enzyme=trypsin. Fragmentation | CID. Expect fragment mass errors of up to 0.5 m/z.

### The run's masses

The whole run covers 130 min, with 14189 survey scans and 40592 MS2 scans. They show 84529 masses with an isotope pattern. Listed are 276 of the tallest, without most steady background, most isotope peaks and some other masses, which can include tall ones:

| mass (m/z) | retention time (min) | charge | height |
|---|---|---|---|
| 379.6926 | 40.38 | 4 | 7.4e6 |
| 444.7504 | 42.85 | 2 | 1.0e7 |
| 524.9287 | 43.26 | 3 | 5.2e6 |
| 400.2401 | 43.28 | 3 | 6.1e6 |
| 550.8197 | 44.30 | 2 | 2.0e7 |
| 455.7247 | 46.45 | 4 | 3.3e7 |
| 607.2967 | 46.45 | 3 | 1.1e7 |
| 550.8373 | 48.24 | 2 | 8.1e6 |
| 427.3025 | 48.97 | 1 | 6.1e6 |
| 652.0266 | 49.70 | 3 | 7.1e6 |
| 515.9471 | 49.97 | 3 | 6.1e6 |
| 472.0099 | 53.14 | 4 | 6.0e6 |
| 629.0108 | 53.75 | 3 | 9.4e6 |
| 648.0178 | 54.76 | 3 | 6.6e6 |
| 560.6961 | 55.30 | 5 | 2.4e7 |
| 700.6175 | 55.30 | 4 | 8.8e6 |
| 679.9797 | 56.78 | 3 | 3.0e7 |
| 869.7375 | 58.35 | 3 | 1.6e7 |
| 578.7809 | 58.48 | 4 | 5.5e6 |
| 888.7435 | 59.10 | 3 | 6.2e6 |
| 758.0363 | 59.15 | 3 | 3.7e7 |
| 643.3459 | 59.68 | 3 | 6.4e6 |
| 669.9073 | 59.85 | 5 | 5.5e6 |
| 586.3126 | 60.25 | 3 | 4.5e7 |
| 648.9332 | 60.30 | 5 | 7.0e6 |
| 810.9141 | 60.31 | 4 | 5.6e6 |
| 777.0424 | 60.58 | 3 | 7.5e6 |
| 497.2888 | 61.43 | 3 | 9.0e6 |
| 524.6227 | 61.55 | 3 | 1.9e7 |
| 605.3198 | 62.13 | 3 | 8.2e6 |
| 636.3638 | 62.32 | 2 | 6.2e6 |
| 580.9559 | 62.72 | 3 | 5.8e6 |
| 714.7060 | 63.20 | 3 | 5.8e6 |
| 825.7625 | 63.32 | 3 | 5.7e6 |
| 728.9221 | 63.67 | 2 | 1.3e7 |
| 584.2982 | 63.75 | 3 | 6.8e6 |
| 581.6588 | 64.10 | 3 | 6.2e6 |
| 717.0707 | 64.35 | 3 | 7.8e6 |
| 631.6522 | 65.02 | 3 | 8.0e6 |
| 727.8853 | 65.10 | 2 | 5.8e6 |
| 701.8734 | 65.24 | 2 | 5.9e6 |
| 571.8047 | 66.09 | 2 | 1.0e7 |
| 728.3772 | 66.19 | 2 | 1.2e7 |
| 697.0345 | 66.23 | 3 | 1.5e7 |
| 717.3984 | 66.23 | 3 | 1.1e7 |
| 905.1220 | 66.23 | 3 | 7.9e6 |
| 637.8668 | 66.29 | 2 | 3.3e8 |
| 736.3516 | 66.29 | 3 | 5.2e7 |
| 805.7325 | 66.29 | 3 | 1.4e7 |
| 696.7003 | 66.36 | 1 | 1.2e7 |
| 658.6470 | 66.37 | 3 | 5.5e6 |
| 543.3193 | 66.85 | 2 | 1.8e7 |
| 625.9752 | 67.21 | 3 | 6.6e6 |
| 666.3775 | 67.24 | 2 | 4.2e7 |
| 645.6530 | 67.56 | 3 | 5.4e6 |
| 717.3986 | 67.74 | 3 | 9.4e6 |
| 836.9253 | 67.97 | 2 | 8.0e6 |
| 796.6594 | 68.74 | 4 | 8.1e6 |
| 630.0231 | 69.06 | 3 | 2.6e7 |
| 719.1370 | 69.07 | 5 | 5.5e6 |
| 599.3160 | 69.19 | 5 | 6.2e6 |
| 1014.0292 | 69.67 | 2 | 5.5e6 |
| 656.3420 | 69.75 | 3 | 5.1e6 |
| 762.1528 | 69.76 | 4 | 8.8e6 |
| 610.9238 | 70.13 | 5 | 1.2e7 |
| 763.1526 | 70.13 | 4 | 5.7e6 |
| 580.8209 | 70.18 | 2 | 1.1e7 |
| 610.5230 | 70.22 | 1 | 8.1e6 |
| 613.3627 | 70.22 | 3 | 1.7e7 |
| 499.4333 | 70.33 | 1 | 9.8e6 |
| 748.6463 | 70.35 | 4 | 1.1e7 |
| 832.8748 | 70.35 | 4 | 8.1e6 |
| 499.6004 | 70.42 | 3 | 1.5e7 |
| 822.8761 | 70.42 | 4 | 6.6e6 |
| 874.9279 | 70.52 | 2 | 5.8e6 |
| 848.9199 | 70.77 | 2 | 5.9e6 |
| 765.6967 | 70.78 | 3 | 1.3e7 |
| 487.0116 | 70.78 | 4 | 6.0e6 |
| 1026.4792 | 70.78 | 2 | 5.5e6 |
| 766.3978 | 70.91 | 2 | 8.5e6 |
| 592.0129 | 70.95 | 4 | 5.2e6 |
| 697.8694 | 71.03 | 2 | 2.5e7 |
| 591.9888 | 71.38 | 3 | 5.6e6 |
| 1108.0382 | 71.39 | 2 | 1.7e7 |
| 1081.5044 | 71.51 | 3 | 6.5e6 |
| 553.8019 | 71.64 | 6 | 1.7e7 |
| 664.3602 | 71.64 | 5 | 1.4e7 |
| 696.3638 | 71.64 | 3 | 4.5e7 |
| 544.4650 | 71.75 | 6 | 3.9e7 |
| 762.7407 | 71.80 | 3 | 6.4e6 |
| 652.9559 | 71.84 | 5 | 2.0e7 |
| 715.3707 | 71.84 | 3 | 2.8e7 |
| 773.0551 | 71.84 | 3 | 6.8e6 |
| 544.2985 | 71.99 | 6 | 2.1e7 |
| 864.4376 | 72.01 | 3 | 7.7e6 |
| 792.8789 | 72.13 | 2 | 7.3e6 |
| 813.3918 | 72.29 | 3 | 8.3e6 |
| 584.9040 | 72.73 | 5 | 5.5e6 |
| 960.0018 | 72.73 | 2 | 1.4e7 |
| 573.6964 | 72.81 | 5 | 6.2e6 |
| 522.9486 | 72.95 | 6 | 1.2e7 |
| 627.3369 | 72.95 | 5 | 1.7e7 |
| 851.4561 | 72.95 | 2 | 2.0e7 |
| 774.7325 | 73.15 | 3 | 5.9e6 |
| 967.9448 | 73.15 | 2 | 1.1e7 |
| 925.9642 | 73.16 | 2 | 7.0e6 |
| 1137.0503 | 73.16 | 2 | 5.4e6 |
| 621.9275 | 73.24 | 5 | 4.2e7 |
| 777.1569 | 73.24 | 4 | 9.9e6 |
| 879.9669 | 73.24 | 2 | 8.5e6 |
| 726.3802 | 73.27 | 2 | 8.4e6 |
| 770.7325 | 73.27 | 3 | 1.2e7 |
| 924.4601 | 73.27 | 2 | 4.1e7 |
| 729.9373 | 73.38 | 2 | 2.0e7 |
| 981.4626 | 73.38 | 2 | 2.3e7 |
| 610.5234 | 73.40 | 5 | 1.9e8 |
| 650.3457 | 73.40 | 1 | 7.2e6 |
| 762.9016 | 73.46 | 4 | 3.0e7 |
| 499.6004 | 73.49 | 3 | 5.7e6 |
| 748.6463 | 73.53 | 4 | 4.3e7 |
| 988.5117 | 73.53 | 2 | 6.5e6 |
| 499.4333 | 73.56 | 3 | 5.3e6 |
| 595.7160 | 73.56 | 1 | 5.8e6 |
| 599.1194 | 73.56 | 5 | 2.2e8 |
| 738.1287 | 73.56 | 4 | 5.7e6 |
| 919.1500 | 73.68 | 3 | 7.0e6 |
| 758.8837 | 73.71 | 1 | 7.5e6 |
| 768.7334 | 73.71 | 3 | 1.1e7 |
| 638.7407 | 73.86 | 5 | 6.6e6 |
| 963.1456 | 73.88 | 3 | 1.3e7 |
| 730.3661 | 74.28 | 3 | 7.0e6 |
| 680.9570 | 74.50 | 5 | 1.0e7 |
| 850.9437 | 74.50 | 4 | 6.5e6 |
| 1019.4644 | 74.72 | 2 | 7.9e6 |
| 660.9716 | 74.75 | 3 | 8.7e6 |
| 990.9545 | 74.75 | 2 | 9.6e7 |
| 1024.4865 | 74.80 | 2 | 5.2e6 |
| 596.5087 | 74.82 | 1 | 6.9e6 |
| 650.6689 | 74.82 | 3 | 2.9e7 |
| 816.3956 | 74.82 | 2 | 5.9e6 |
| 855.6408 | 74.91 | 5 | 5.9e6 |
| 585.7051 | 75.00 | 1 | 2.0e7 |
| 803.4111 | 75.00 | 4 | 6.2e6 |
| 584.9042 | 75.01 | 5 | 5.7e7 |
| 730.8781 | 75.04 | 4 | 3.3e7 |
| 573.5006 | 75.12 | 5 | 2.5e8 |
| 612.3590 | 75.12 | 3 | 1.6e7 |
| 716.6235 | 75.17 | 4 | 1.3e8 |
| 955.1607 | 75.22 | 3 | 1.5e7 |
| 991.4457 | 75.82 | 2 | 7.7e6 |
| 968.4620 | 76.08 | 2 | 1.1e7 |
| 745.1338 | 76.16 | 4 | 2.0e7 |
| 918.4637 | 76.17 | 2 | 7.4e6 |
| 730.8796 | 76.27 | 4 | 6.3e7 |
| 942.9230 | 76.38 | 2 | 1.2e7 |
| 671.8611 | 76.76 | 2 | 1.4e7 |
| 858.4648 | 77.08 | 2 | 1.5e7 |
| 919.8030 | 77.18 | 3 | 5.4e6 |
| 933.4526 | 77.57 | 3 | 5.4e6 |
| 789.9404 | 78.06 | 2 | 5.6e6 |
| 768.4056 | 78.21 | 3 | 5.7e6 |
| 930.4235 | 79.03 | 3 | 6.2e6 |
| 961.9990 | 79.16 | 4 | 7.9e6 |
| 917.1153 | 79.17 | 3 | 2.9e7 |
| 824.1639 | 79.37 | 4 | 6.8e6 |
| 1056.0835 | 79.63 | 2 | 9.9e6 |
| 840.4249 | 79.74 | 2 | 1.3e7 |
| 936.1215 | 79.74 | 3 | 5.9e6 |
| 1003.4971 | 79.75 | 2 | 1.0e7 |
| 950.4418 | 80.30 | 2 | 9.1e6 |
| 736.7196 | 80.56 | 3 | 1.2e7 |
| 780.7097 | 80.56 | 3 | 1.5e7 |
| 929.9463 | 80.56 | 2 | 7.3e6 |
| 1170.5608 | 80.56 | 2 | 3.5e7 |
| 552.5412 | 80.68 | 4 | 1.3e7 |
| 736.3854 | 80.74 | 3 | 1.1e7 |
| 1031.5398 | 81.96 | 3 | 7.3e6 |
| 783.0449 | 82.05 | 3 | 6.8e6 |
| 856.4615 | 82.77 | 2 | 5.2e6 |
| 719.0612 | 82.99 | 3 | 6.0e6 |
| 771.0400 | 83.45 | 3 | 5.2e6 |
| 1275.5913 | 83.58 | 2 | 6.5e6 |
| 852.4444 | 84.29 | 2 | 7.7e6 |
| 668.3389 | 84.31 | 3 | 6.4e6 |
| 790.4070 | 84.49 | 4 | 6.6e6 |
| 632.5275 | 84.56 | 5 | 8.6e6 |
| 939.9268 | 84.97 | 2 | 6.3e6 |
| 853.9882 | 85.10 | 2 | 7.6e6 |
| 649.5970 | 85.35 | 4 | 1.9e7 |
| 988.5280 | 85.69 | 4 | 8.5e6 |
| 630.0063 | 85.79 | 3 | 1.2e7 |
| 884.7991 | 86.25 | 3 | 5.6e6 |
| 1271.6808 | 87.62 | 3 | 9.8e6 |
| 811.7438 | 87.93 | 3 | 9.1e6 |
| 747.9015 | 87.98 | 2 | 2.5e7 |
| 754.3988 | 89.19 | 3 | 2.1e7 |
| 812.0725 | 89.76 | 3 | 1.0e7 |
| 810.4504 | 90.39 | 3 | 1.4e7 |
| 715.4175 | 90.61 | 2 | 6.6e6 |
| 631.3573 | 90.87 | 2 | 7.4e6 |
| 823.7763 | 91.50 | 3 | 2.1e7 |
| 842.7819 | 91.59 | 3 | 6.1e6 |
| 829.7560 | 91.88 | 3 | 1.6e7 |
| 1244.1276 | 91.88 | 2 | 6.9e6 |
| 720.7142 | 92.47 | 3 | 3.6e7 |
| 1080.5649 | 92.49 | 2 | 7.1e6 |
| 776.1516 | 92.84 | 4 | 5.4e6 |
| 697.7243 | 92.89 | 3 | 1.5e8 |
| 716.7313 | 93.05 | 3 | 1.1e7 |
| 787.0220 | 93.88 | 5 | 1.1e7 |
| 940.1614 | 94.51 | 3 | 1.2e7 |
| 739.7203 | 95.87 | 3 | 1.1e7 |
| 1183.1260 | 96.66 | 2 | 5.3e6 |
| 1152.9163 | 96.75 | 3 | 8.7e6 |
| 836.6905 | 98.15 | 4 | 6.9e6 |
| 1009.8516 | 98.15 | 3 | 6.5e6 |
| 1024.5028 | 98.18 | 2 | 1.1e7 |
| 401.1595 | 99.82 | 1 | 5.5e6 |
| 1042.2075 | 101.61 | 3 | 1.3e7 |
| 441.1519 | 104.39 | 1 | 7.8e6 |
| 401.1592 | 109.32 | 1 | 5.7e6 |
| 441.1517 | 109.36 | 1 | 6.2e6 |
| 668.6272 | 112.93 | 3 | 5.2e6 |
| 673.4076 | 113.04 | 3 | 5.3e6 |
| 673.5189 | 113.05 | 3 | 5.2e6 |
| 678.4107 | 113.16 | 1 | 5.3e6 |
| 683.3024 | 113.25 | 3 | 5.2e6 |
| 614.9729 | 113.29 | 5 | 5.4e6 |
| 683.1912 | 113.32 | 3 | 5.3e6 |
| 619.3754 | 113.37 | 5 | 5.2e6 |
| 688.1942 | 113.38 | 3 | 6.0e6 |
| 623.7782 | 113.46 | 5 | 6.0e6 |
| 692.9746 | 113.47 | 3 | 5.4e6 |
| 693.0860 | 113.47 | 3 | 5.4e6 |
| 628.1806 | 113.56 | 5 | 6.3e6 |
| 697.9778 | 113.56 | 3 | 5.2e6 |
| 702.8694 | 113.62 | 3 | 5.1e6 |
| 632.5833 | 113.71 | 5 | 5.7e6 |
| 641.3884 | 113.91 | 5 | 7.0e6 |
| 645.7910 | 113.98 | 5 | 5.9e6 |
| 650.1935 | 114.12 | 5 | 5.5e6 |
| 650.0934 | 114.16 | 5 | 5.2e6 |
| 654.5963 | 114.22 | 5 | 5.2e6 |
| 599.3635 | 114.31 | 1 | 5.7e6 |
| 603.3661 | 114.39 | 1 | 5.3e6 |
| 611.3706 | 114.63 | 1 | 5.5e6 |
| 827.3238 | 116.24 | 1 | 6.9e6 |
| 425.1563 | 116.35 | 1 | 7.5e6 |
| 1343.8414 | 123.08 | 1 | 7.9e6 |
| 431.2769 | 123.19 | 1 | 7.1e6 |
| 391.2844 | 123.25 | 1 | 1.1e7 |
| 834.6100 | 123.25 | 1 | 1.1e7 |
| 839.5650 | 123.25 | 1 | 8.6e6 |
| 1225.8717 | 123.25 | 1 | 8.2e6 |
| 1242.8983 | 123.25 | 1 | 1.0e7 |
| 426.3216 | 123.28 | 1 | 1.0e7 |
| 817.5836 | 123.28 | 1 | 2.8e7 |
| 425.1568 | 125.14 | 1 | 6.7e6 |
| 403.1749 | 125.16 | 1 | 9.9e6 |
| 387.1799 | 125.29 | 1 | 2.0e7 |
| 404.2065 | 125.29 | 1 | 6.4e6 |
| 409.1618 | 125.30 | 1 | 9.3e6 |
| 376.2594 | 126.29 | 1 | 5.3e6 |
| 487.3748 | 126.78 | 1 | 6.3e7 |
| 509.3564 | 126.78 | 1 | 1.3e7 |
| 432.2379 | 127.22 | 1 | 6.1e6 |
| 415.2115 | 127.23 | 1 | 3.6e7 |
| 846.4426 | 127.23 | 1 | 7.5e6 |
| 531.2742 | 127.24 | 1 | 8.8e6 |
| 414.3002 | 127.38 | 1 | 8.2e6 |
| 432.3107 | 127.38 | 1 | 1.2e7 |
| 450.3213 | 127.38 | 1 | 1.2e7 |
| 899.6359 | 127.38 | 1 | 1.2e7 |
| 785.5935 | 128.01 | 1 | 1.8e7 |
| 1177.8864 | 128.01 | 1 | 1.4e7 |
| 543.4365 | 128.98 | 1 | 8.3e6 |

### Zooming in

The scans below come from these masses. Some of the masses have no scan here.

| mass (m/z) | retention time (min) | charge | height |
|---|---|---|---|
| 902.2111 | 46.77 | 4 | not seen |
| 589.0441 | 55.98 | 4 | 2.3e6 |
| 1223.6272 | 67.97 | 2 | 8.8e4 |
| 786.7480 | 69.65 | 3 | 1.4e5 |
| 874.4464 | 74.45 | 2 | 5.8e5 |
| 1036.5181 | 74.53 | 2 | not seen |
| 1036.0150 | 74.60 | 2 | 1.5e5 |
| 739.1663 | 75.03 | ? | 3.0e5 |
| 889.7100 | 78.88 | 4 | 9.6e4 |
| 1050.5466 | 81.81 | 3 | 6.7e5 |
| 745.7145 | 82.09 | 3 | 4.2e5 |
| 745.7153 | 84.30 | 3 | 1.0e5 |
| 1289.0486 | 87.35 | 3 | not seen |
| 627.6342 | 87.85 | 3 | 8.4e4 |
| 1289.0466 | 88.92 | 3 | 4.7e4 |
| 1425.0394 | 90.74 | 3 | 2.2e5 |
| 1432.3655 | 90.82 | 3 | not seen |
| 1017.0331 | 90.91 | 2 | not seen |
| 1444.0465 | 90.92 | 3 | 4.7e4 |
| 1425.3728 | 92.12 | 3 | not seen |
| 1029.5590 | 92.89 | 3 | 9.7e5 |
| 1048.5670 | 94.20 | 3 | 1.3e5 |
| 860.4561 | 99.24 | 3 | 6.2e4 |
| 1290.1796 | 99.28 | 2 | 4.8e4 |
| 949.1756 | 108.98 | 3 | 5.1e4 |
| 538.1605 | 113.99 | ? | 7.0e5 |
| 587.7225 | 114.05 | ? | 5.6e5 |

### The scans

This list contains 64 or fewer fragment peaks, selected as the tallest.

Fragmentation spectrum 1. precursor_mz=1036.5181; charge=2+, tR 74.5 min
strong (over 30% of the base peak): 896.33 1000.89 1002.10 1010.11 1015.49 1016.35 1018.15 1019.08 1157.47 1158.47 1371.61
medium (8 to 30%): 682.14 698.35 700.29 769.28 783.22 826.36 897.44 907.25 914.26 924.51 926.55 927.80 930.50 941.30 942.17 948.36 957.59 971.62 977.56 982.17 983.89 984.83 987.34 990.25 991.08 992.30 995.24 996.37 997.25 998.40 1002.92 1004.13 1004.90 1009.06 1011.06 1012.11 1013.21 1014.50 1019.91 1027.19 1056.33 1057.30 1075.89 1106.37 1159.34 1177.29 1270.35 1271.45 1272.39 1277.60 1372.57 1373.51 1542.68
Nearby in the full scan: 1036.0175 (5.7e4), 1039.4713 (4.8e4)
Interpretation: SEEALGLTITDN[+0.9840]GAGYAFIK as its M+1 isotope
Posterior probability: 0.50
Other possibilities: other [0.50]
Ion assignments: 698.35 y(6)+, 700.29 b(7)+, 769.28 y(7)+, 783.22 b(8)-H2O+, 826.36 y(8)+, 896.33 b(9)-H2O+, 897.44 b(9)-H2O+ M+1, 914.26 b(9)+, 941.30 y(9)+, 1015.49 b(10)+, 1027.19 p-H2O++, 1056.33 y(10)+, 1057.30 y(10)+ M+1, 1157.47 y(11)+, 1158.47 y(11)+ M+1, 1371.61 y(13)+, 1372.57 y(13)+ M+1

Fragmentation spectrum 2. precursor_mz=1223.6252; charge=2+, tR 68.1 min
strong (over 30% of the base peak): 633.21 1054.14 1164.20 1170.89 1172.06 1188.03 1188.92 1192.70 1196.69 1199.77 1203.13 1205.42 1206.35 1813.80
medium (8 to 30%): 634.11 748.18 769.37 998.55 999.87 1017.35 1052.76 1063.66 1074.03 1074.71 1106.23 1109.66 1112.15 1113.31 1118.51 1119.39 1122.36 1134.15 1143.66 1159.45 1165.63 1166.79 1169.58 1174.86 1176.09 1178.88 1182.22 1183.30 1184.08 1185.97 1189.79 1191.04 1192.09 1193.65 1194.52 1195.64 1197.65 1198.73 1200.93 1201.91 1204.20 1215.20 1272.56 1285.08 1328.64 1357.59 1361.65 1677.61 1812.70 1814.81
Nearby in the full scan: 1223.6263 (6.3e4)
Interpretation: KIRELETQ[+0.9840]ISELQEDLESER
Posterior probability: 0.20
Other possibilities: KIRELETQISELQEDLESER as its M+1 isotope [0.20]; KIRELETQISELQ[+0.9840]EDLESER [0.05]; other [0.55]
Ion assignments for the leading candidate: 633.21 y(5)+, 634.11 y(5)+ M+1, 748.18 y(6)+, 769.37 b(6)+, 1118.51 y(9)+, 1119.39 y(9)+ M+1, 1159.45 y(19)++, 1199.77 b(10)+, 1200.93 b(10)+ M+1, 1328.64 b(11)+, 1677.61 y(14)+, 1813.80 b(15)+, 1814.81 b(15)+ M+1

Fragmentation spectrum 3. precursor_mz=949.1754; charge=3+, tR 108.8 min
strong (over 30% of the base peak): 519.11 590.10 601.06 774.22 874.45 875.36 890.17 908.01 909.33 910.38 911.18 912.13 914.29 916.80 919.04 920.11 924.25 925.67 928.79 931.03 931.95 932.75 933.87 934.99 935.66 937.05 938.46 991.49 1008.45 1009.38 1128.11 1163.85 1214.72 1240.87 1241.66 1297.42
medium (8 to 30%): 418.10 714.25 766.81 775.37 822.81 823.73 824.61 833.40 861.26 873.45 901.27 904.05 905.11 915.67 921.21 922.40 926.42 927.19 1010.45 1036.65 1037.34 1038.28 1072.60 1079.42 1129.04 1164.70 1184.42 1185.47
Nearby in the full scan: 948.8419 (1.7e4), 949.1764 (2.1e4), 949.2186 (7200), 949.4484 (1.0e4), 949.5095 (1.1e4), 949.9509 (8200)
Interpretation: IAAQDLLLAVATDFQNESAVALATAATR as its M+1 isotope
Posterior probability: 0.80
Other possibilities: other [0.20]
Ion assignments: 418.10 y(4)+, 519.11 y(5)+, 590.10 y(6)+, 774.22 y(8)+, 873.45 y(9)+, 909.33 b(9)+, 919.04 y(18)++, 926.42 y(10)-H2O+, 1008.45 b(10)+, 1079.42 b(11)+, 1128.11 b(22)++, 1163.85 b(23)++

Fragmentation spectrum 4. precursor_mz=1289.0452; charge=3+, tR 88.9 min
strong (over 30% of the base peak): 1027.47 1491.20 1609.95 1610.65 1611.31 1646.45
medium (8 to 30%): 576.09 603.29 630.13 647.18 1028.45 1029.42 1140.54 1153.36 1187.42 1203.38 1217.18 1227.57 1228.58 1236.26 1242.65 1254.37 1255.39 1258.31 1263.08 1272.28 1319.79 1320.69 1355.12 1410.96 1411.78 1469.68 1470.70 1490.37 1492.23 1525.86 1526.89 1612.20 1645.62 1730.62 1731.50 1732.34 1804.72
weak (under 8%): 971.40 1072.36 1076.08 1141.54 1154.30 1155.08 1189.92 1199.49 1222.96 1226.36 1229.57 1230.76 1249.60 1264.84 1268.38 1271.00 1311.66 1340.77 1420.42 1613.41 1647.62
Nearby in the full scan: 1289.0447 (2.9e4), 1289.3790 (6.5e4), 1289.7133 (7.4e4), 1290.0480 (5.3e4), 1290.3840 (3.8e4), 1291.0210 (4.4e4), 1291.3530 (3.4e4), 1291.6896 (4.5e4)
Interpretation: [+57.0215]-NSFGLAPAAPLQVHVPLSPNQTVEISLPLNTVGSVLK
Posterior probability: 0.30
Other possibilities: other [0.70]
Ion assignments: 576.09 b(5)+, 630.13 b(6)-NH3+, 647.18 b(6)+, 1027.47 y(10)+, 1028.45 y(10)+ M+1, 1140.54 y(11)+, 1141.54 y(11)+ M+1, 1153.36 y(22)++, 1203.38 y(23)++, 1227.57 y(12)+, 1228.58 y(12)+ M+1, 1319.79 b(25)++, 1340.77 y(13)+, 1469.68 y(14)+, 1470.70 y(14)+ M+1, 1490.37 y(28)++, 1525.86 y(29)++, 1609.95 y(31)++, 1645.62 y(32)++, 1730.62 y(34)++

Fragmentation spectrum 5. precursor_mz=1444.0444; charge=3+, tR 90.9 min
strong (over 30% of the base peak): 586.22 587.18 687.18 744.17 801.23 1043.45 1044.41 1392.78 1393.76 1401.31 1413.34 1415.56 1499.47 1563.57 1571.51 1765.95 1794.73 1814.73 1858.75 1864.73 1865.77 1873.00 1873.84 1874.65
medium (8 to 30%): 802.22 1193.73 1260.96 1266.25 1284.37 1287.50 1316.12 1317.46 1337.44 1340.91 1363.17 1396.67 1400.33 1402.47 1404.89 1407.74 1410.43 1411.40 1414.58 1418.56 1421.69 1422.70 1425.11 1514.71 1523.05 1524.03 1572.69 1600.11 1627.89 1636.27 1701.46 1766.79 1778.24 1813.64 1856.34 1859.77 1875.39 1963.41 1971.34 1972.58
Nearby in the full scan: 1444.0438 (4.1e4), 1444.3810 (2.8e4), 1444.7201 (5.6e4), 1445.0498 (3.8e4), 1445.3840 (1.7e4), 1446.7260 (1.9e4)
Interpretation: [+57.0215]-QGQIIYNWQGAQSTQDEVAASAILTAQLDEELGGTPVQSR
Posterior probability: 0.40
Other possibilities: other [0.60]
Ion assignments: 586.22 y(5)+, 687.18 y(6)+, 744.17 y(7)+, 801.23 y(8)+, 802.22 y(8)+ M+1, 1043.45 y(10)+, 1287.50 y(12)+, 1392.78 b(26)-H2O++, 1400.33 y(27)++ or y(13)+, 1401.31 b(26)++, 1571.51 y(31)++, 1636.27 y(32)++, 1813.64 y(17)+, 1873.00 b(35)++, 1971.34 b(37)++ or y(37)-H2O++

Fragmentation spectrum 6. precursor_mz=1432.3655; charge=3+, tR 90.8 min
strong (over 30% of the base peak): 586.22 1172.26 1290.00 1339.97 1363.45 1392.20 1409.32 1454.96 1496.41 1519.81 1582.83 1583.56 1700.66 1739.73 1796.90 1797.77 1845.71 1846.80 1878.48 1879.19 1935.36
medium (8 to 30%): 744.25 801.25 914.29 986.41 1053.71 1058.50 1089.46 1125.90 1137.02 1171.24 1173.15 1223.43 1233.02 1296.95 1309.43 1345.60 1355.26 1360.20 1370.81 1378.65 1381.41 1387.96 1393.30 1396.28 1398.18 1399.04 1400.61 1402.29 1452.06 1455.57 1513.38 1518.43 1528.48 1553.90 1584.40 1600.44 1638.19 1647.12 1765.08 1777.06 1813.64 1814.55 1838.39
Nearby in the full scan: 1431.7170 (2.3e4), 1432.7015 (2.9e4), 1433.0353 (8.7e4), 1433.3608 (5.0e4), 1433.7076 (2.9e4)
Interpretation: no reliable match

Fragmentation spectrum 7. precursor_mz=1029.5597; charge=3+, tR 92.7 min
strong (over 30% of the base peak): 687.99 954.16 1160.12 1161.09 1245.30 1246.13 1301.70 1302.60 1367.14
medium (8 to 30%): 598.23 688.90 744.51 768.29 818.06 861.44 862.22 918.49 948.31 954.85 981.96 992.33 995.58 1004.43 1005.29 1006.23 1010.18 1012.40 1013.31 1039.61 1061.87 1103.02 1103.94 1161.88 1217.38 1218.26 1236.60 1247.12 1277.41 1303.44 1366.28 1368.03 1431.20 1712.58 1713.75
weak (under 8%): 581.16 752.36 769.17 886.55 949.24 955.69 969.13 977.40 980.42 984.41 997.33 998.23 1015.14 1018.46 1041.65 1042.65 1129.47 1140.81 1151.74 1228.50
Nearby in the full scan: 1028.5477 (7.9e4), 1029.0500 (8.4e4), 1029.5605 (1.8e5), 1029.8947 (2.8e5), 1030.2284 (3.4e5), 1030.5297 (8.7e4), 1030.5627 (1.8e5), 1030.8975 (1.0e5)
Interpretation: NLQELGLNQNQLSFLPANLFSSLRELK
Posterior probability: 0.99
Ion assignments: 581.16 b(5)-NH3+, 598.23 b(5)+, 687.99 y(12)++, 744.51 y(13)++, 768.29 b(7)+, 769.17 b(7)+ M+1, 818.06 y(14)++, 861.44 y(15)++, 918.49 y(16)++, 954.16 y(25)+++, 981.96 y(17)++, 1103.02 y(19)++, 1160.12 y(20)++, 1245.30 y(22)++, 1301.70 y(23)++, 1366.28 y(24)++

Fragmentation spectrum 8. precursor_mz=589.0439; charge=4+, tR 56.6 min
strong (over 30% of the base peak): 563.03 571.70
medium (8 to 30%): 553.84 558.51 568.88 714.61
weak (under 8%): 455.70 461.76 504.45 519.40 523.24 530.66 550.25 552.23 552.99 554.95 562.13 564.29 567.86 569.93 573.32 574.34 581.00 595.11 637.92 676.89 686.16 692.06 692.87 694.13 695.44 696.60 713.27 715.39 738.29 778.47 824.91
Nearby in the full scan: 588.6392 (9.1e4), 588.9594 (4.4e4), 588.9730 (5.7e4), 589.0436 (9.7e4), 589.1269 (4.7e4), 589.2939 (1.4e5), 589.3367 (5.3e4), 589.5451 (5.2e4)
Interpretation: none found

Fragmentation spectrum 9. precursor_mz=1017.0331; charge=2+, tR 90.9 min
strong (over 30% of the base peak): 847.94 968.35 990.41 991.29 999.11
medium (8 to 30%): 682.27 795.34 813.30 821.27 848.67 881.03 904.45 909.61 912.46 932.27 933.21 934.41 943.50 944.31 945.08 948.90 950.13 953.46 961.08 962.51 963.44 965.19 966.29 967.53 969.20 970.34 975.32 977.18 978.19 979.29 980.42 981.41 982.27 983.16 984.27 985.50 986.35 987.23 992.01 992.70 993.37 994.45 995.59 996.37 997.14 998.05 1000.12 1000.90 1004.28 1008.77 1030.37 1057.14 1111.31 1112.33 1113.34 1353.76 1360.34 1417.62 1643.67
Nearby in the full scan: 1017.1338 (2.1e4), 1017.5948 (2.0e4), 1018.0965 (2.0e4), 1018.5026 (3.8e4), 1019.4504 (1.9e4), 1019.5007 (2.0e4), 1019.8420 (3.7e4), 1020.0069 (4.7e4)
Interpretation: [+57.0215]-TSEIQGANQLLELFDLGK
Posterior probability: 0.30
Other possibilities: FDTLVGDRGAQLSGGQKQR [0.05]; other [0.65]
Different peptides fit this precursor.
Ion assignments for the leading candidate: 968.35 b(9)-H2O+, 969.20 b(9)-H2O+ M+1, 986.35 b(9)+, 1417.62 y(13)+

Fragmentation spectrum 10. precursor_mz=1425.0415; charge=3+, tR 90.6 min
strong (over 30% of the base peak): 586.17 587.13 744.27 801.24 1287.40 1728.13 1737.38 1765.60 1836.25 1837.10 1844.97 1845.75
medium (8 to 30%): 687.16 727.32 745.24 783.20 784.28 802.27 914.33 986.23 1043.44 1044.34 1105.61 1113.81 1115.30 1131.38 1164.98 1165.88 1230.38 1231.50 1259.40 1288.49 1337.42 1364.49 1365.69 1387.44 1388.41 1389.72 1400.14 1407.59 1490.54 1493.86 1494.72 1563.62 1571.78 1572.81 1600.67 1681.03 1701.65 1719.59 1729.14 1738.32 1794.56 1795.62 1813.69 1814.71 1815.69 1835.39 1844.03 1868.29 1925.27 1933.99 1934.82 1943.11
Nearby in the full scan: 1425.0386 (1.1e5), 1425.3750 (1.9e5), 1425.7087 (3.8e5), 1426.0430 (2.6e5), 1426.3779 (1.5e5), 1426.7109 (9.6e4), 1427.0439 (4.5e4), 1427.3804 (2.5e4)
Interpretation: QGQIIYNWQGAQSTQDEVAASAILTAQLDEELGGTPVQSR
Posterior probability: 0.90
Ion assignments: 586.17 y(5)+, 587.13 y(5)+ M+1, 687.16 y(6)+, 744.27 y(7)+, 745.24 y(7)+ M+1, 783.20 y(8)-H2O+, 784.28 y(8)-H2O+ M+1, 801.24 y(8)+, 802.27 y(8)+ M+1, 914.33 y(9)+, 986.23 b(8)-NH3+, 1043.44 y(10)+, 1044.34 y(10)+ M+1, 1113.81 y(22)++, 1131.38 b(9)+, 1164.98 b(22)-H2O++, 1230.38 b(23)++, 1259.40 b(11)+, 1287.40 y(12)+, 1288.49 y(12)+ M+1, 1337.42 b(25)++, 1387.44 b(12)+, 1388.41 b(12)+ M+1, 1400.14 y(27)++, 1493.86 b(28)++, 1571.78 y(31)++, 1765.60 b(33)++, 1813.69 y(17)+, 1814.71 y(17)+ M+1, 1835.39 b(35)-H2O++

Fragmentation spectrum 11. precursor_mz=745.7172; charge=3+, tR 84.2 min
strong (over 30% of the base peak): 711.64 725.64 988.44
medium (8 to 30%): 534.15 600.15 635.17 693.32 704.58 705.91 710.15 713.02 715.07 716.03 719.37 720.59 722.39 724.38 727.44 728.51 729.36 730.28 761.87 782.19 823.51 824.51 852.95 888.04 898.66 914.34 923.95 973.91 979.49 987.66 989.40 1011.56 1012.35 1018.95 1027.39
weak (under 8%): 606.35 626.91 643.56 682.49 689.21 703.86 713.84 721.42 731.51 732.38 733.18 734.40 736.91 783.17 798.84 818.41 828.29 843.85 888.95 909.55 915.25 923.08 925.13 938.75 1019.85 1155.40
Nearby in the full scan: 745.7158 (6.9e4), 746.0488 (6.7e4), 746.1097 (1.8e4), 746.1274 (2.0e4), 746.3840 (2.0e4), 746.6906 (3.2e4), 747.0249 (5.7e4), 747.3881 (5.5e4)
Interpretation: LFEAEE[+57.0215]QDLFKDIQSLPR
Posterior probability: 0.15
Other possibilities: LFEAEEQD[+57.0215]LFKDIQSLPR [0.10]; other [0.75]
Same sequence; the site is what is uncertain.
Ion assignments for the leading candidate: 600.15 y(5)+ or y(10)-H2O++, 704.58 b(11)++, 761.87 b(12)++, 818.41 b(13)++, 823.51 y(13)++, 888.04 y(14)++, 923.95 y(15)++, 988.44 y(16)++

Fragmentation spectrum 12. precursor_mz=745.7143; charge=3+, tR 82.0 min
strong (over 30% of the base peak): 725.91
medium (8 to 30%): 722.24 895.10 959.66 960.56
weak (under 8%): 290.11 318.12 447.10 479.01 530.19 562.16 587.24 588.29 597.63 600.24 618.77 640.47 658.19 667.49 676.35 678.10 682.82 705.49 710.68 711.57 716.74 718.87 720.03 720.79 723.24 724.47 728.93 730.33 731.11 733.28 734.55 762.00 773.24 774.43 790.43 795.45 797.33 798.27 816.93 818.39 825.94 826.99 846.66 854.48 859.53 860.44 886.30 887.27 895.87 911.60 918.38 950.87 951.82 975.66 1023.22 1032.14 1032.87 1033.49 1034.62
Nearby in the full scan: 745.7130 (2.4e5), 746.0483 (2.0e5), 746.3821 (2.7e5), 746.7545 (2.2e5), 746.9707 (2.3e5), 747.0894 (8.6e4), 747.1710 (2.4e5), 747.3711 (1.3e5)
Interpretation: [+57.0215]-LFEAEEQDLFKDIQSLPR
Posterior probability: 0.35
Other possibilities: other [0.65]
Ion assignments: 290.11 a(2)+, 447.10 b(3)+, 722.24 y(12)-NH3++, 762.00 b(12)++, 859.53 y(14)++, 895.10 y(15)++, 959.66 y(16)++

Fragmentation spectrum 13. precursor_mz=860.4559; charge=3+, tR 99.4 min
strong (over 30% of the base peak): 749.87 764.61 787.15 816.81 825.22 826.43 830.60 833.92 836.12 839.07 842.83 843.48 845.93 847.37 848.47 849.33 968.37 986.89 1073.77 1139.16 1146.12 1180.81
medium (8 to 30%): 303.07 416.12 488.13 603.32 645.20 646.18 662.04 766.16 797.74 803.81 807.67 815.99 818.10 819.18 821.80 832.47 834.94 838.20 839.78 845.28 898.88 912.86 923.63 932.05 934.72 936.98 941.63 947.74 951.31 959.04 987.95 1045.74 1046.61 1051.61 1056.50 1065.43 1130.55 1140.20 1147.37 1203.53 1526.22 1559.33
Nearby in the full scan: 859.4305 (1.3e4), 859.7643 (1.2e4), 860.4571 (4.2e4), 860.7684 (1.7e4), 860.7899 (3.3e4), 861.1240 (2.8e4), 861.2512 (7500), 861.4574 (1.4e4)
Interpretation: TTC[+57.0215]VQAGLVGYLLETLNTGTALGAR
Posterior probability: 0.90
Ion assignments: 303.07 y(3)+, 416.12 y(4)+, 645.20 y(7)+, 646.18 y(7)+ M+1, 803.81 b(15)++, 825.22 y(16)++, 959.04 b(18)-H2O++, 968.37 b(18)++, 1056.50 y(11)-H2O+, 1073.77 b(21)-H2O++, 1139.16 b(22)++, 1203.53 y(12)+

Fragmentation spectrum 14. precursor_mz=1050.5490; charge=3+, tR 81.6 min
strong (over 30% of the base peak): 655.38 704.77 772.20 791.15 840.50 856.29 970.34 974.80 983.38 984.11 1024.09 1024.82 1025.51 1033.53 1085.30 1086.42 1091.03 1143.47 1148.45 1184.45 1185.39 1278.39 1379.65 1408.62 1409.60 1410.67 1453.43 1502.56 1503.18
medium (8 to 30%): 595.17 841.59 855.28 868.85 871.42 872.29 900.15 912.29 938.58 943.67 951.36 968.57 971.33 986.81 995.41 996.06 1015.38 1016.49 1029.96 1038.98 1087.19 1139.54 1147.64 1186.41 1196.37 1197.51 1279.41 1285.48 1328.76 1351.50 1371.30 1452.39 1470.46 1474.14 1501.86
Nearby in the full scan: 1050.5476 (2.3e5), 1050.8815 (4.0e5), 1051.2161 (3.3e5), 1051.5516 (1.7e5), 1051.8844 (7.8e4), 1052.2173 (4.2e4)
Interpretation: [+57.0215]-NIILEEGKEILVGDVGQTVDDPYTTFVK
Posterior probability: 0.10
Other possibilities: NIILE[+57.0215]EGKEILVGDVGQTVDDPYTTFVK [0.10]; NIILEEGKE[+57.0215]ILVGDVGQTVDDPYTTFVK [0.10]; NIILEE[+57.0215]GKEILVGDVGQTVDDPYTTFVK [0.10]; other [0.60]
Same sequence; the site is what is uncertain.
Ion assignments for the leading candidate: 595.17 y(5)+, 655.38 b(11)++, 704.77 b(12)++, 791.15 b(14)++, 840.50 b(15)++, 855.28 y(7)+, 868.85 b(16)++, 871.42 y(16)++, 968.57 y(18)-H2O++, 970.34 y(8)+, 971.33 y(8)+ M+1, 983.38 b(18)++, 1085.30 y(9)+, 1086.42 y(9)+ M+1, 1091.03 b(20)++, 1148.45 b(21)++, 1184.45 y(10)+, 1196.37 b(10)+ or b(22)++, 1278.39 b(23)++, 1285.48 y(11)+, 1328.76 b(24)++, 1379.65 b(25)++, 1408.62 b(12)+, 1470.46 y(13)+, 1502.56 b(27)++

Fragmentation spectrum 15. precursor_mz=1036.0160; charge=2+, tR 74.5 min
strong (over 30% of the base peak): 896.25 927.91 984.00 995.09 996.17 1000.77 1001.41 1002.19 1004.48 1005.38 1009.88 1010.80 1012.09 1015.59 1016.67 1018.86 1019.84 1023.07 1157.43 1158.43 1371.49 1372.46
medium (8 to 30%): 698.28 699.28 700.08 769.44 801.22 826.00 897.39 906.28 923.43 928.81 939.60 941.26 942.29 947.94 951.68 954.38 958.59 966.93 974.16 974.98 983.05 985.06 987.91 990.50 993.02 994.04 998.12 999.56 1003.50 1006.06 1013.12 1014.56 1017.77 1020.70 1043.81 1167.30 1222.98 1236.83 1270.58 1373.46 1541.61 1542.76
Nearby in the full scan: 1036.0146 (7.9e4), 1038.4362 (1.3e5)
Interpretation: SEEALGLTITDN[+0.9840]GAGYAFIK
Posterior probability: 0.95
Ion assignments: 698.28 y(6)+, 769.44 y(7)+, 801.22 b(8)+, 923.43 y(9)-H2O+, 927.91 y(18)++, 941.26 y(9)+, 1015.59 b(10)+, 1016.67 b(10)+ M+1, 1157.43 y(11)+, 1158.43 y(11)+ M+1, 1270.58 y(12)+, 1371.49 y(13)+, 1372.46 y(13)+ M+1, 1541.61 y(15)+, 1542.76 y(15)+ M+1

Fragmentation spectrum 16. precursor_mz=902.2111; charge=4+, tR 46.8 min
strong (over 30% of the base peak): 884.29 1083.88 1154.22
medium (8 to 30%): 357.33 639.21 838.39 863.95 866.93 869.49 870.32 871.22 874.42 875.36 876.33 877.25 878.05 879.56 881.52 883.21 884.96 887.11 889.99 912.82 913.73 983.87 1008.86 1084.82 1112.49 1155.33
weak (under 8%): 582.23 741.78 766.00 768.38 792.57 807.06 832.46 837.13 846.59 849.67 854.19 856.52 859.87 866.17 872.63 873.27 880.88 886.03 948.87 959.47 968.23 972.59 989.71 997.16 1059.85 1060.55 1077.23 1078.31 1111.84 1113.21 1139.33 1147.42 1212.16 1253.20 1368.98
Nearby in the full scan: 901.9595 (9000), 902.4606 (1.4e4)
Interpretation: SLDGAAAAESTDRSPRPTSAPAIAQSQVTEGPGAPIK as its M+1 isotope
Posterior probability: 0.90
Ion assignments: 357.33 y(3)+, 582.23 y(6)+, 639.21 y(7)+ or b(8)-H2O+, 832.46 y(17)++, 869.49 y(9)+, 870.32 y(9)+ M+1, 873.27 b(10)+, 878.05 y(26)+++, 884.29 b(18)-NH3++, 912.82 b(28)+++, 983.87 y(29)+++ or b(30)-H2O+++, 1008.86 b(31)+++, 1083.88 b(34)+++, 1112.49 b(23)++, 1368.98 b(28)++

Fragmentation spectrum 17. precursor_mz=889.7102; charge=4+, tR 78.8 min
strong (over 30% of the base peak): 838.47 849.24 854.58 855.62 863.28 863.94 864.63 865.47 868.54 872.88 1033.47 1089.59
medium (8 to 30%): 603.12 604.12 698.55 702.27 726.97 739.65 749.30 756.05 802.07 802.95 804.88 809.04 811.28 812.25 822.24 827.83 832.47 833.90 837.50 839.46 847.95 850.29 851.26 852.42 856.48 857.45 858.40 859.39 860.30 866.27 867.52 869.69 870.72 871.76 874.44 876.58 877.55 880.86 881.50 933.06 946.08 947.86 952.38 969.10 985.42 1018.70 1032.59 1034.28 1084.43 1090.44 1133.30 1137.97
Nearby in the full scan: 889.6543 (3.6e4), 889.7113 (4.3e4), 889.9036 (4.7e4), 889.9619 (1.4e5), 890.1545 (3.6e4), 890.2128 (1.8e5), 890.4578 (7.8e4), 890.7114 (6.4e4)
Interpretation: unidentified

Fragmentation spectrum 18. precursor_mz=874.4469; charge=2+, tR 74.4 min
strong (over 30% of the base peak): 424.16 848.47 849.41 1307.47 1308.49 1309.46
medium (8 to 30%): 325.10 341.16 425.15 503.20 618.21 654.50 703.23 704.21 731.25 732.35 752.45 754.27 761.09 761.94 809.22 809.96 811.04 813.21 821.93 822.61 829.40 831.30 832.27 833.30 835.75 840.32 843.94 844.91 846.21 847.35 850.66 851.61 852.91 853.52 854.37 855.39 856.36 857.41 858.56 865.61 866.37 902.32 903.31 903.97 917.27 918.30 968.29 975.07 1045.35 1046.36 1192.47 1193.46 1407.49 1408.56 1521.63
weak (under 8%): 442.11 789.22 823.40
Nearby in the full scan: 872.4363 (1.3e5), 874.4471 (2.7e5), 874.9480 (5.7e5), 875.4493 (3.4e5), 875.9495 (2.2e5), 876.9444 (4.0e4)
Interpretation: [+57.0215]-AVLSQFQADLDNLEK
Posterior probability: 0.85
Other possibilities: other [0.15]
Ion assignments: 341.16 b(3)+, 424.16 y(7)++, 503.20 y(4)+, 618.21 y(5)+, 703.23 b(6)+, 731.25 y(6)+, 761.09 y(13)++, 813.21 b(7)-H2O+, 831.30 b(7)+, 832.27 b(7)+ M+1, 846.21 y(7)+, 865.61 p-H2O++, 902.32 b(8)+, 917.27 y(8)+, 918.30 y(8)+ M+1, 1045.35 y(9)+, 1192.47 y(10)+, 1193.46 y(10)+ M+1, 1407.49 y(12)+

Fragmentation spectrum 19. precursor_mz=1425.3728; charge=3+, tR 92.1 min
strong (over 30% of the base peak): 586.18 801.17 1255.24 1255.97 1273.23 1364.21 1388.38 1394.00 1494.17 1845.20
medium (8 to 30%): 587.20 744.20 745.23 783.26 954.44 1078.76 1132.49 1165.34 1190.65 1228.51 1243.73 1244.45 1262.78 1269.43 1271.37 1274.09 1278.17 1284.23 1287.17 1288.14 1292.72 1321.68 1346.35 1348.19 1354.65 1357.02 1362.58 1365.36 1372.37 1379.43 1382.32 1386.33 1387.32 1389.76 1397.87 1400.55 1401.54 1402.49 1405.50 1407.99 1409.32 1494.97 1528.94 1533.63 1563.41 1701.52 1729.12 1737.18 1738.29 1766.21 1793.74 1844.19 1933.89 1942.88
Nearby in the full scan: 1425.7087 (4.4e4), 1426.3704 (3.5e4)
Interpretation: QGQIIYNWQGAQSTQDEVAASAILTAQLDEELGGTPVQSR as its M+1 isotope
Posterior probability: 0.50
Other possibilities: QGQIIYN[+0.9840]WQGAQSTQDEVAASAILTAQLDEELGGTPVQSR [0.15]; QGQIIYNWQ[+0.9840]GAQSTQDEVAASAILTAQLDEELGGTPVQSR [0.05]; Q[+0.9840]GQIIYNWQGAQSTQDEVAASAILTAQLDEELGGTPVQSR [0.05]; other [0.25]
Ion assignments for the leading candidate: 586.18 y(5)+, 587.20 y(5)+ M+1, 744.20 y(7)+, 783.26 y(8)-H2O+, 801.17 y(8)+, 1078.76 y(21)++, 1228.51 y(24)++, 1269.43 y(12)-H2O+, 1278.17 b(24)-H2O++, 1287.17 b(24)++, 1364.21 b(26)-H2O++, 1400.55 y(13)+, 1401.54 y(13)+ M+1, 1494.17 b(28)++, 1729.12 y(33)++, 1737.18 b(32)++, 1793.74 b(34)++, 1844.19 b(35)++, 1942.88 b(37)++

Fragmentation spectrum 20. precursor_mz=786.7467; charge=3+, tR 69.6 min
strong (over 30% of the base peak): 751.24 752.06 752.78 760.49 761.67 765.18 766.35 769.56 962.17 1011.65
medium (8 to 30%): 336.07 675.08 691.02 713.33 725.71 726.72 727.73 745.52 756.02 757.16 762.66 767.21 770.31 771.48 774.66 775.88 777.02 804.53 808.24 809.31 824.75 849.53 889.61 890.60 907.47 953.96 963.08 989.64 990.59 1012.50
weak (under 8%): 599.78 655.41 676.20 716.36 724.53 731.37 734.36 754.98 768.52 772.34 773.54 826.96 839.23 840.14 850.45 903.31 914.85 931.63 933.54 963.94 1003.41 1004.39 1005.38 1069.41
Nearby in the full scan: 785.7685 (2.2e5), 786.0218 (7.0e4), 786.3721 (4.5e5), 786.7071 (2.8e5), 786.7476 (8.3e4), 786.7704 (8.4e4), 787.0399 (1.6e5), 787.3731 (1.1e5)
Interpretation: [+57.0215]-RLAPITSDPTEAAAVGAVEASFK
Posterior probability: 0.55
Other possibilities: RLAPITSDPTE[+57.0215]AAAVGAVEASFK [0.05]; other [0.40]
Same sequence; the site is what is uncertain.
Ion assignments for the leading candidate: 655.41 b(12)++, 691.02 b(13)++, 724.53 y(15)++, 726.72 b(14)++, 734.36 y(7)-NH3+, 751.24 y(7)+, 768.52 a(7)+, 775.88 b(15)++, 804.53 b(16)++, 808.24 y(8)+, 809.31 y(8)+ M+1, 840.14 b(17)++, 889.61 b(18)++, 907.47 y(9)+, 953.96 b(19)++, 989.64 b(20)++

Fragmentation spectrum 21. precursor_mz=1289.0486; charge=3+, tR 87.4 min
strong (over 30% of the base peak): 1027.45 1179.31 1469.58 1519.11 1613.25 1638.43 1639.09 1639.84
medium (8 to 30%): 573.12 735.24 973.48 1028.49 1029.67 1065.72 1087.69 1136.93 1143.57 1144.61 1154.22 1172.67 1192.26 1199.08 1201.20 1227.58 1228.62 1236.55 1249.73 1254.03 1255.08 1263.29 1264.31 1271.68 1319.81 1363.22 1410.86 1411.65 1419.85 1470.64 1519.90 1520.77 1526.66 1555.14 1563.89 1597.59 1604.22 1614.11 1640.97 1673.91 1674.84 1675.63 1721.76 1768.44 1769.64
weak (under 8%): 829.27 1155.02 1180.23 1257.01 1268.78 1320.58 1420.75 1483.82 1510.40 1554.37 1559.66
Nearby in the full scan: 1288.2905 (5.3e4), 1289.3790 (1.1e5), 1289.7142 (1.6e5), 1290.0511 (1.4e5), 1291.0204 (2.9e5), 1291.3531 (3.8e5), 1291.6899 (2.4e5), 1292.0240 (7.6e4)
Interpretation: NSFGLAPAAPLQVH[+57.0215]VPLSPNQTVEISLPLNTVGSVLK
Posterior probability: 0.30
Other possibilities: other [0.70]
Ion assignments: 573.12 b(6)-NH3+, 735.24 y(14)++, 829.27 b(9)+, 1027.45 y(10)+, 1028.49 y(10)+ M+1, 1144.61 y(22)-H2O++, 1199.08 b(23)++, 1227.58 y(12)+, 1228.62 y(12)+ M+1, 1254.03 b(24)-H2O++, 1263.29 b(24)++, 1319.81 b(25)++, 1363.22 b(26)++, 1410.86 b(27)-H2O++, 1419.85 b(27)++, 1469.58 y(14)+, 1470.64 y(14)+ M+1, 1519.11 y(28)++, 1554.37 y(29)++, 1559.66 b(15)+, 1638.43 y(31)++, 1639.84 b(16)-NH3+, 1640.97 b(16)-NH3+ M+1, 1673.91 y(32)++

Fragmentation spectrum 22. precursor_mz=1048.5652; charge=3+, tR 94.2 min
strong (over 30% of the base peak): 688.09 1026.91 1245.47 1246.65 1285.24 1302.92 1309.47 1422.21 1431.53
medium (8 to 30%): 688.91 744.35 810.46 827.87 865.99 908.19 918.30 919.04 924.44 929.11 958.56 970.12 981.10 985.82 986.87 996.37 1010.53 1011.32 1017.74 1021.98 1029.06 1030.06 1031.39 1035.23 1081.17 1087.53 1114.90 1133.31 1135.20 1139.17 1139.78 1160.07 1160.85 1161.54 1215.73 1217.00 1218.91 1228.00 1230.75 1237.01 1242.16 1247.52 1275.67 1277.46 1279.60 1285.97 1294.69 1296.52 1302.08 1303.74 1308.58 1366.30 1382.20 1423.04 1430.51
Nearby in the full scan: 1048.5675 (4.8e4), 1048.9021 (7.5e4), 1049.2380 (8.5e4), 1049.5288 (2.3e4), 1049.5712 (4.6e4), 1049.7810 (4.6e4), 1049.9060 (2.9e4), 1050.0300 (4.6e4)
Interpretation: none found

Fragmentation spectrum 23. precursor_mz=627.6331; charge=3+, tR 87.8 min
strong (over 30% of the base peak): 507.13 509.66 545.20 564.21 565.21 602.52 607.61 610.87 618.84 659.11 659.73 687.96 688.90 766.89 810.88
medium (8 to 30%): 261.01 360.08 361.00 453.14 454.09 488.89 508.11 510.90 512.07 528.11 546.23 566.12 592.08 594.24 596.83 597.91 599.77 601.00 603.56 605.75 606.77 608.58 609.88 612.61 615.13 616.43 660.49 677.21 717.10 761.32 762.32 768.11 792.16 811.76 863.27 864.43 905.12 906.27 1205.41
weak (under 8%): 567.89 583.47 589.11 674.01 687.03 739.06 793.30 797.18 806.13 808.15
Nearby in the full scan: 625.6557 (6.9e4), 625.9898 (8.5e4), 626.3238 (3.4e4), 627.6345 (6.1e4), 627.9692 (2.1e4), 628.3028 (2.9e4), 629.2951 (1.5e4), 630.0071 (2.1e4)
Interpretation: C[+57.0215]DLC[+57.0215]QEVLADIGFVKN
Posterior probability: 0.99
Ion assignments: 261.01 y(2)+, 360.08 y(3)+, 488.89 y(9)++, 507.13 y(4)+, 508.11 y(4)+ M+1, 509.66 b(8)++, 545.20 b(9)++, 564.21 y(5)+, 565.21 y(5)+ M+1, 602.52 b(10)++ or y(11)++, 659.73 b(11)++, 677.21 b(5)+ or y(6)+, 687.96 b(12)++, 761.32 b(13)++, 806.13 b(6)+, 810.88 b(14)++, 863.27 y(8)+

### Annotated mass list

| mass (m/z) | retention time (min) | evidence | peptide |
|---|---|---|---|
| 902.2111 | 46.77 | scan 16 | SLDGAAAAESTDRSPRPTSAPAIAQSQVTEGPGAPIK as its M+1 isotope |
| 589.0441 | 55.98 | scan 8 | unassigned |
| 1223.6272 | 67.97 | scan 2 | KIRELETQ[+0.9840]ISELQEDLESER (only a guess) |
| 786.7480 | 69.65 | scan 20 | [+57.0215]-RLAPITSDPTEAAAVGAVEASFK (uncertain) |
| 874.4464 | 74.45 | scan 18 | [+57.0215]-AVLSQFQADLDNLEK |
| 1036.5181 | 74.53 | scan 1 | SEEALGLTITDN[+0.9840]GAGYAFIK as its M+1 isotope (only a guess) |
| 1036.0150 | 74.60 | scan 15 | SEEALGLTITDN[+0.9840]GAGYAFIK |
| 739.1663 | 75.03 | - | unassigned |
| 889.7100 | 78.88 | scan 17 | unassigned |
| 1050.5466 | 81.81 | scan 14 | [+57.0215]-NIILEEGKEILVGDVGQTVDDPYTTFVK (only a guess) |
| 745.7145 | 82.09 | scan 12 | [+57.0215]-LFEAEEQDLFKDIQSLPR (only a guess) |
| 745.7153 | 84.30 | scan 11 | LFEAEE[+57.0215]QDLFKDIQSLPR (only a guess) |
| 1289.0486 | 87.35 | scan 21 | NSFGLAPAAPLQVH[+57.0215]VPLSPNQTVEISLPLNTVGSVLK (only a guess) |
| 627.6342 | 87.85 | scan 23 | C[+57.0215]DLC[+57.0215]QEVLADIGFVKN |
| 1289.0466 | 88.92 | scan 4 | [+57.0215]-NSFGLAPAAPLQVHVPLSPNQTVEISLPLNTVGSVLK (only a guess) |
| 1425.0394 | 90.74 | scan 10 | QGQIIYNWQGAQSTQDEVAASAILTAQLDEELGGTPVQSR |
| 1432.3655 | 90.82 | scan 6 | unassigned |
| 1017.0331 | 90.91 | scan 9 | [+57.0215]-TSEIQGANQLLELFDLGK (only a guess) |
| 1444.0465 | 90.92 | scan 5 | [+57.0215]-QGQIIYNWQGAQSTQDEVAASAILTAQLDEELGGTPVQSR (only a guess) |
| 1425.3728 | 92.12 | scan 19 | QGQIIYNWQGAQSTQDEVAASAILTAQLDEELGGTPVQSR as its M+1 isotope (only a guess) |
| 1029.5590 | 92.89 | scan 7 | NLQELGLNQNQLSFLPANLFSSLRELK |
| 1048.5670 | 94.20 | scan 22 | unassigned |
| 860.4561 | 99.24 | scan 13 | TTC[+57.0215]VQAGLVGYLLETLNTGTALGAR |
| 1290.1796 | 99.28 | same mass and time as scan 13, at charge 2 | TTC[+57.0215]VQAGLVGYLLETLNTGTALGAR |
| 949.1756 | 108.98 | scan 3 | IAAQDLLLAVATDFQNESAVALATAATR as its M+1 isotope (uncertain) |
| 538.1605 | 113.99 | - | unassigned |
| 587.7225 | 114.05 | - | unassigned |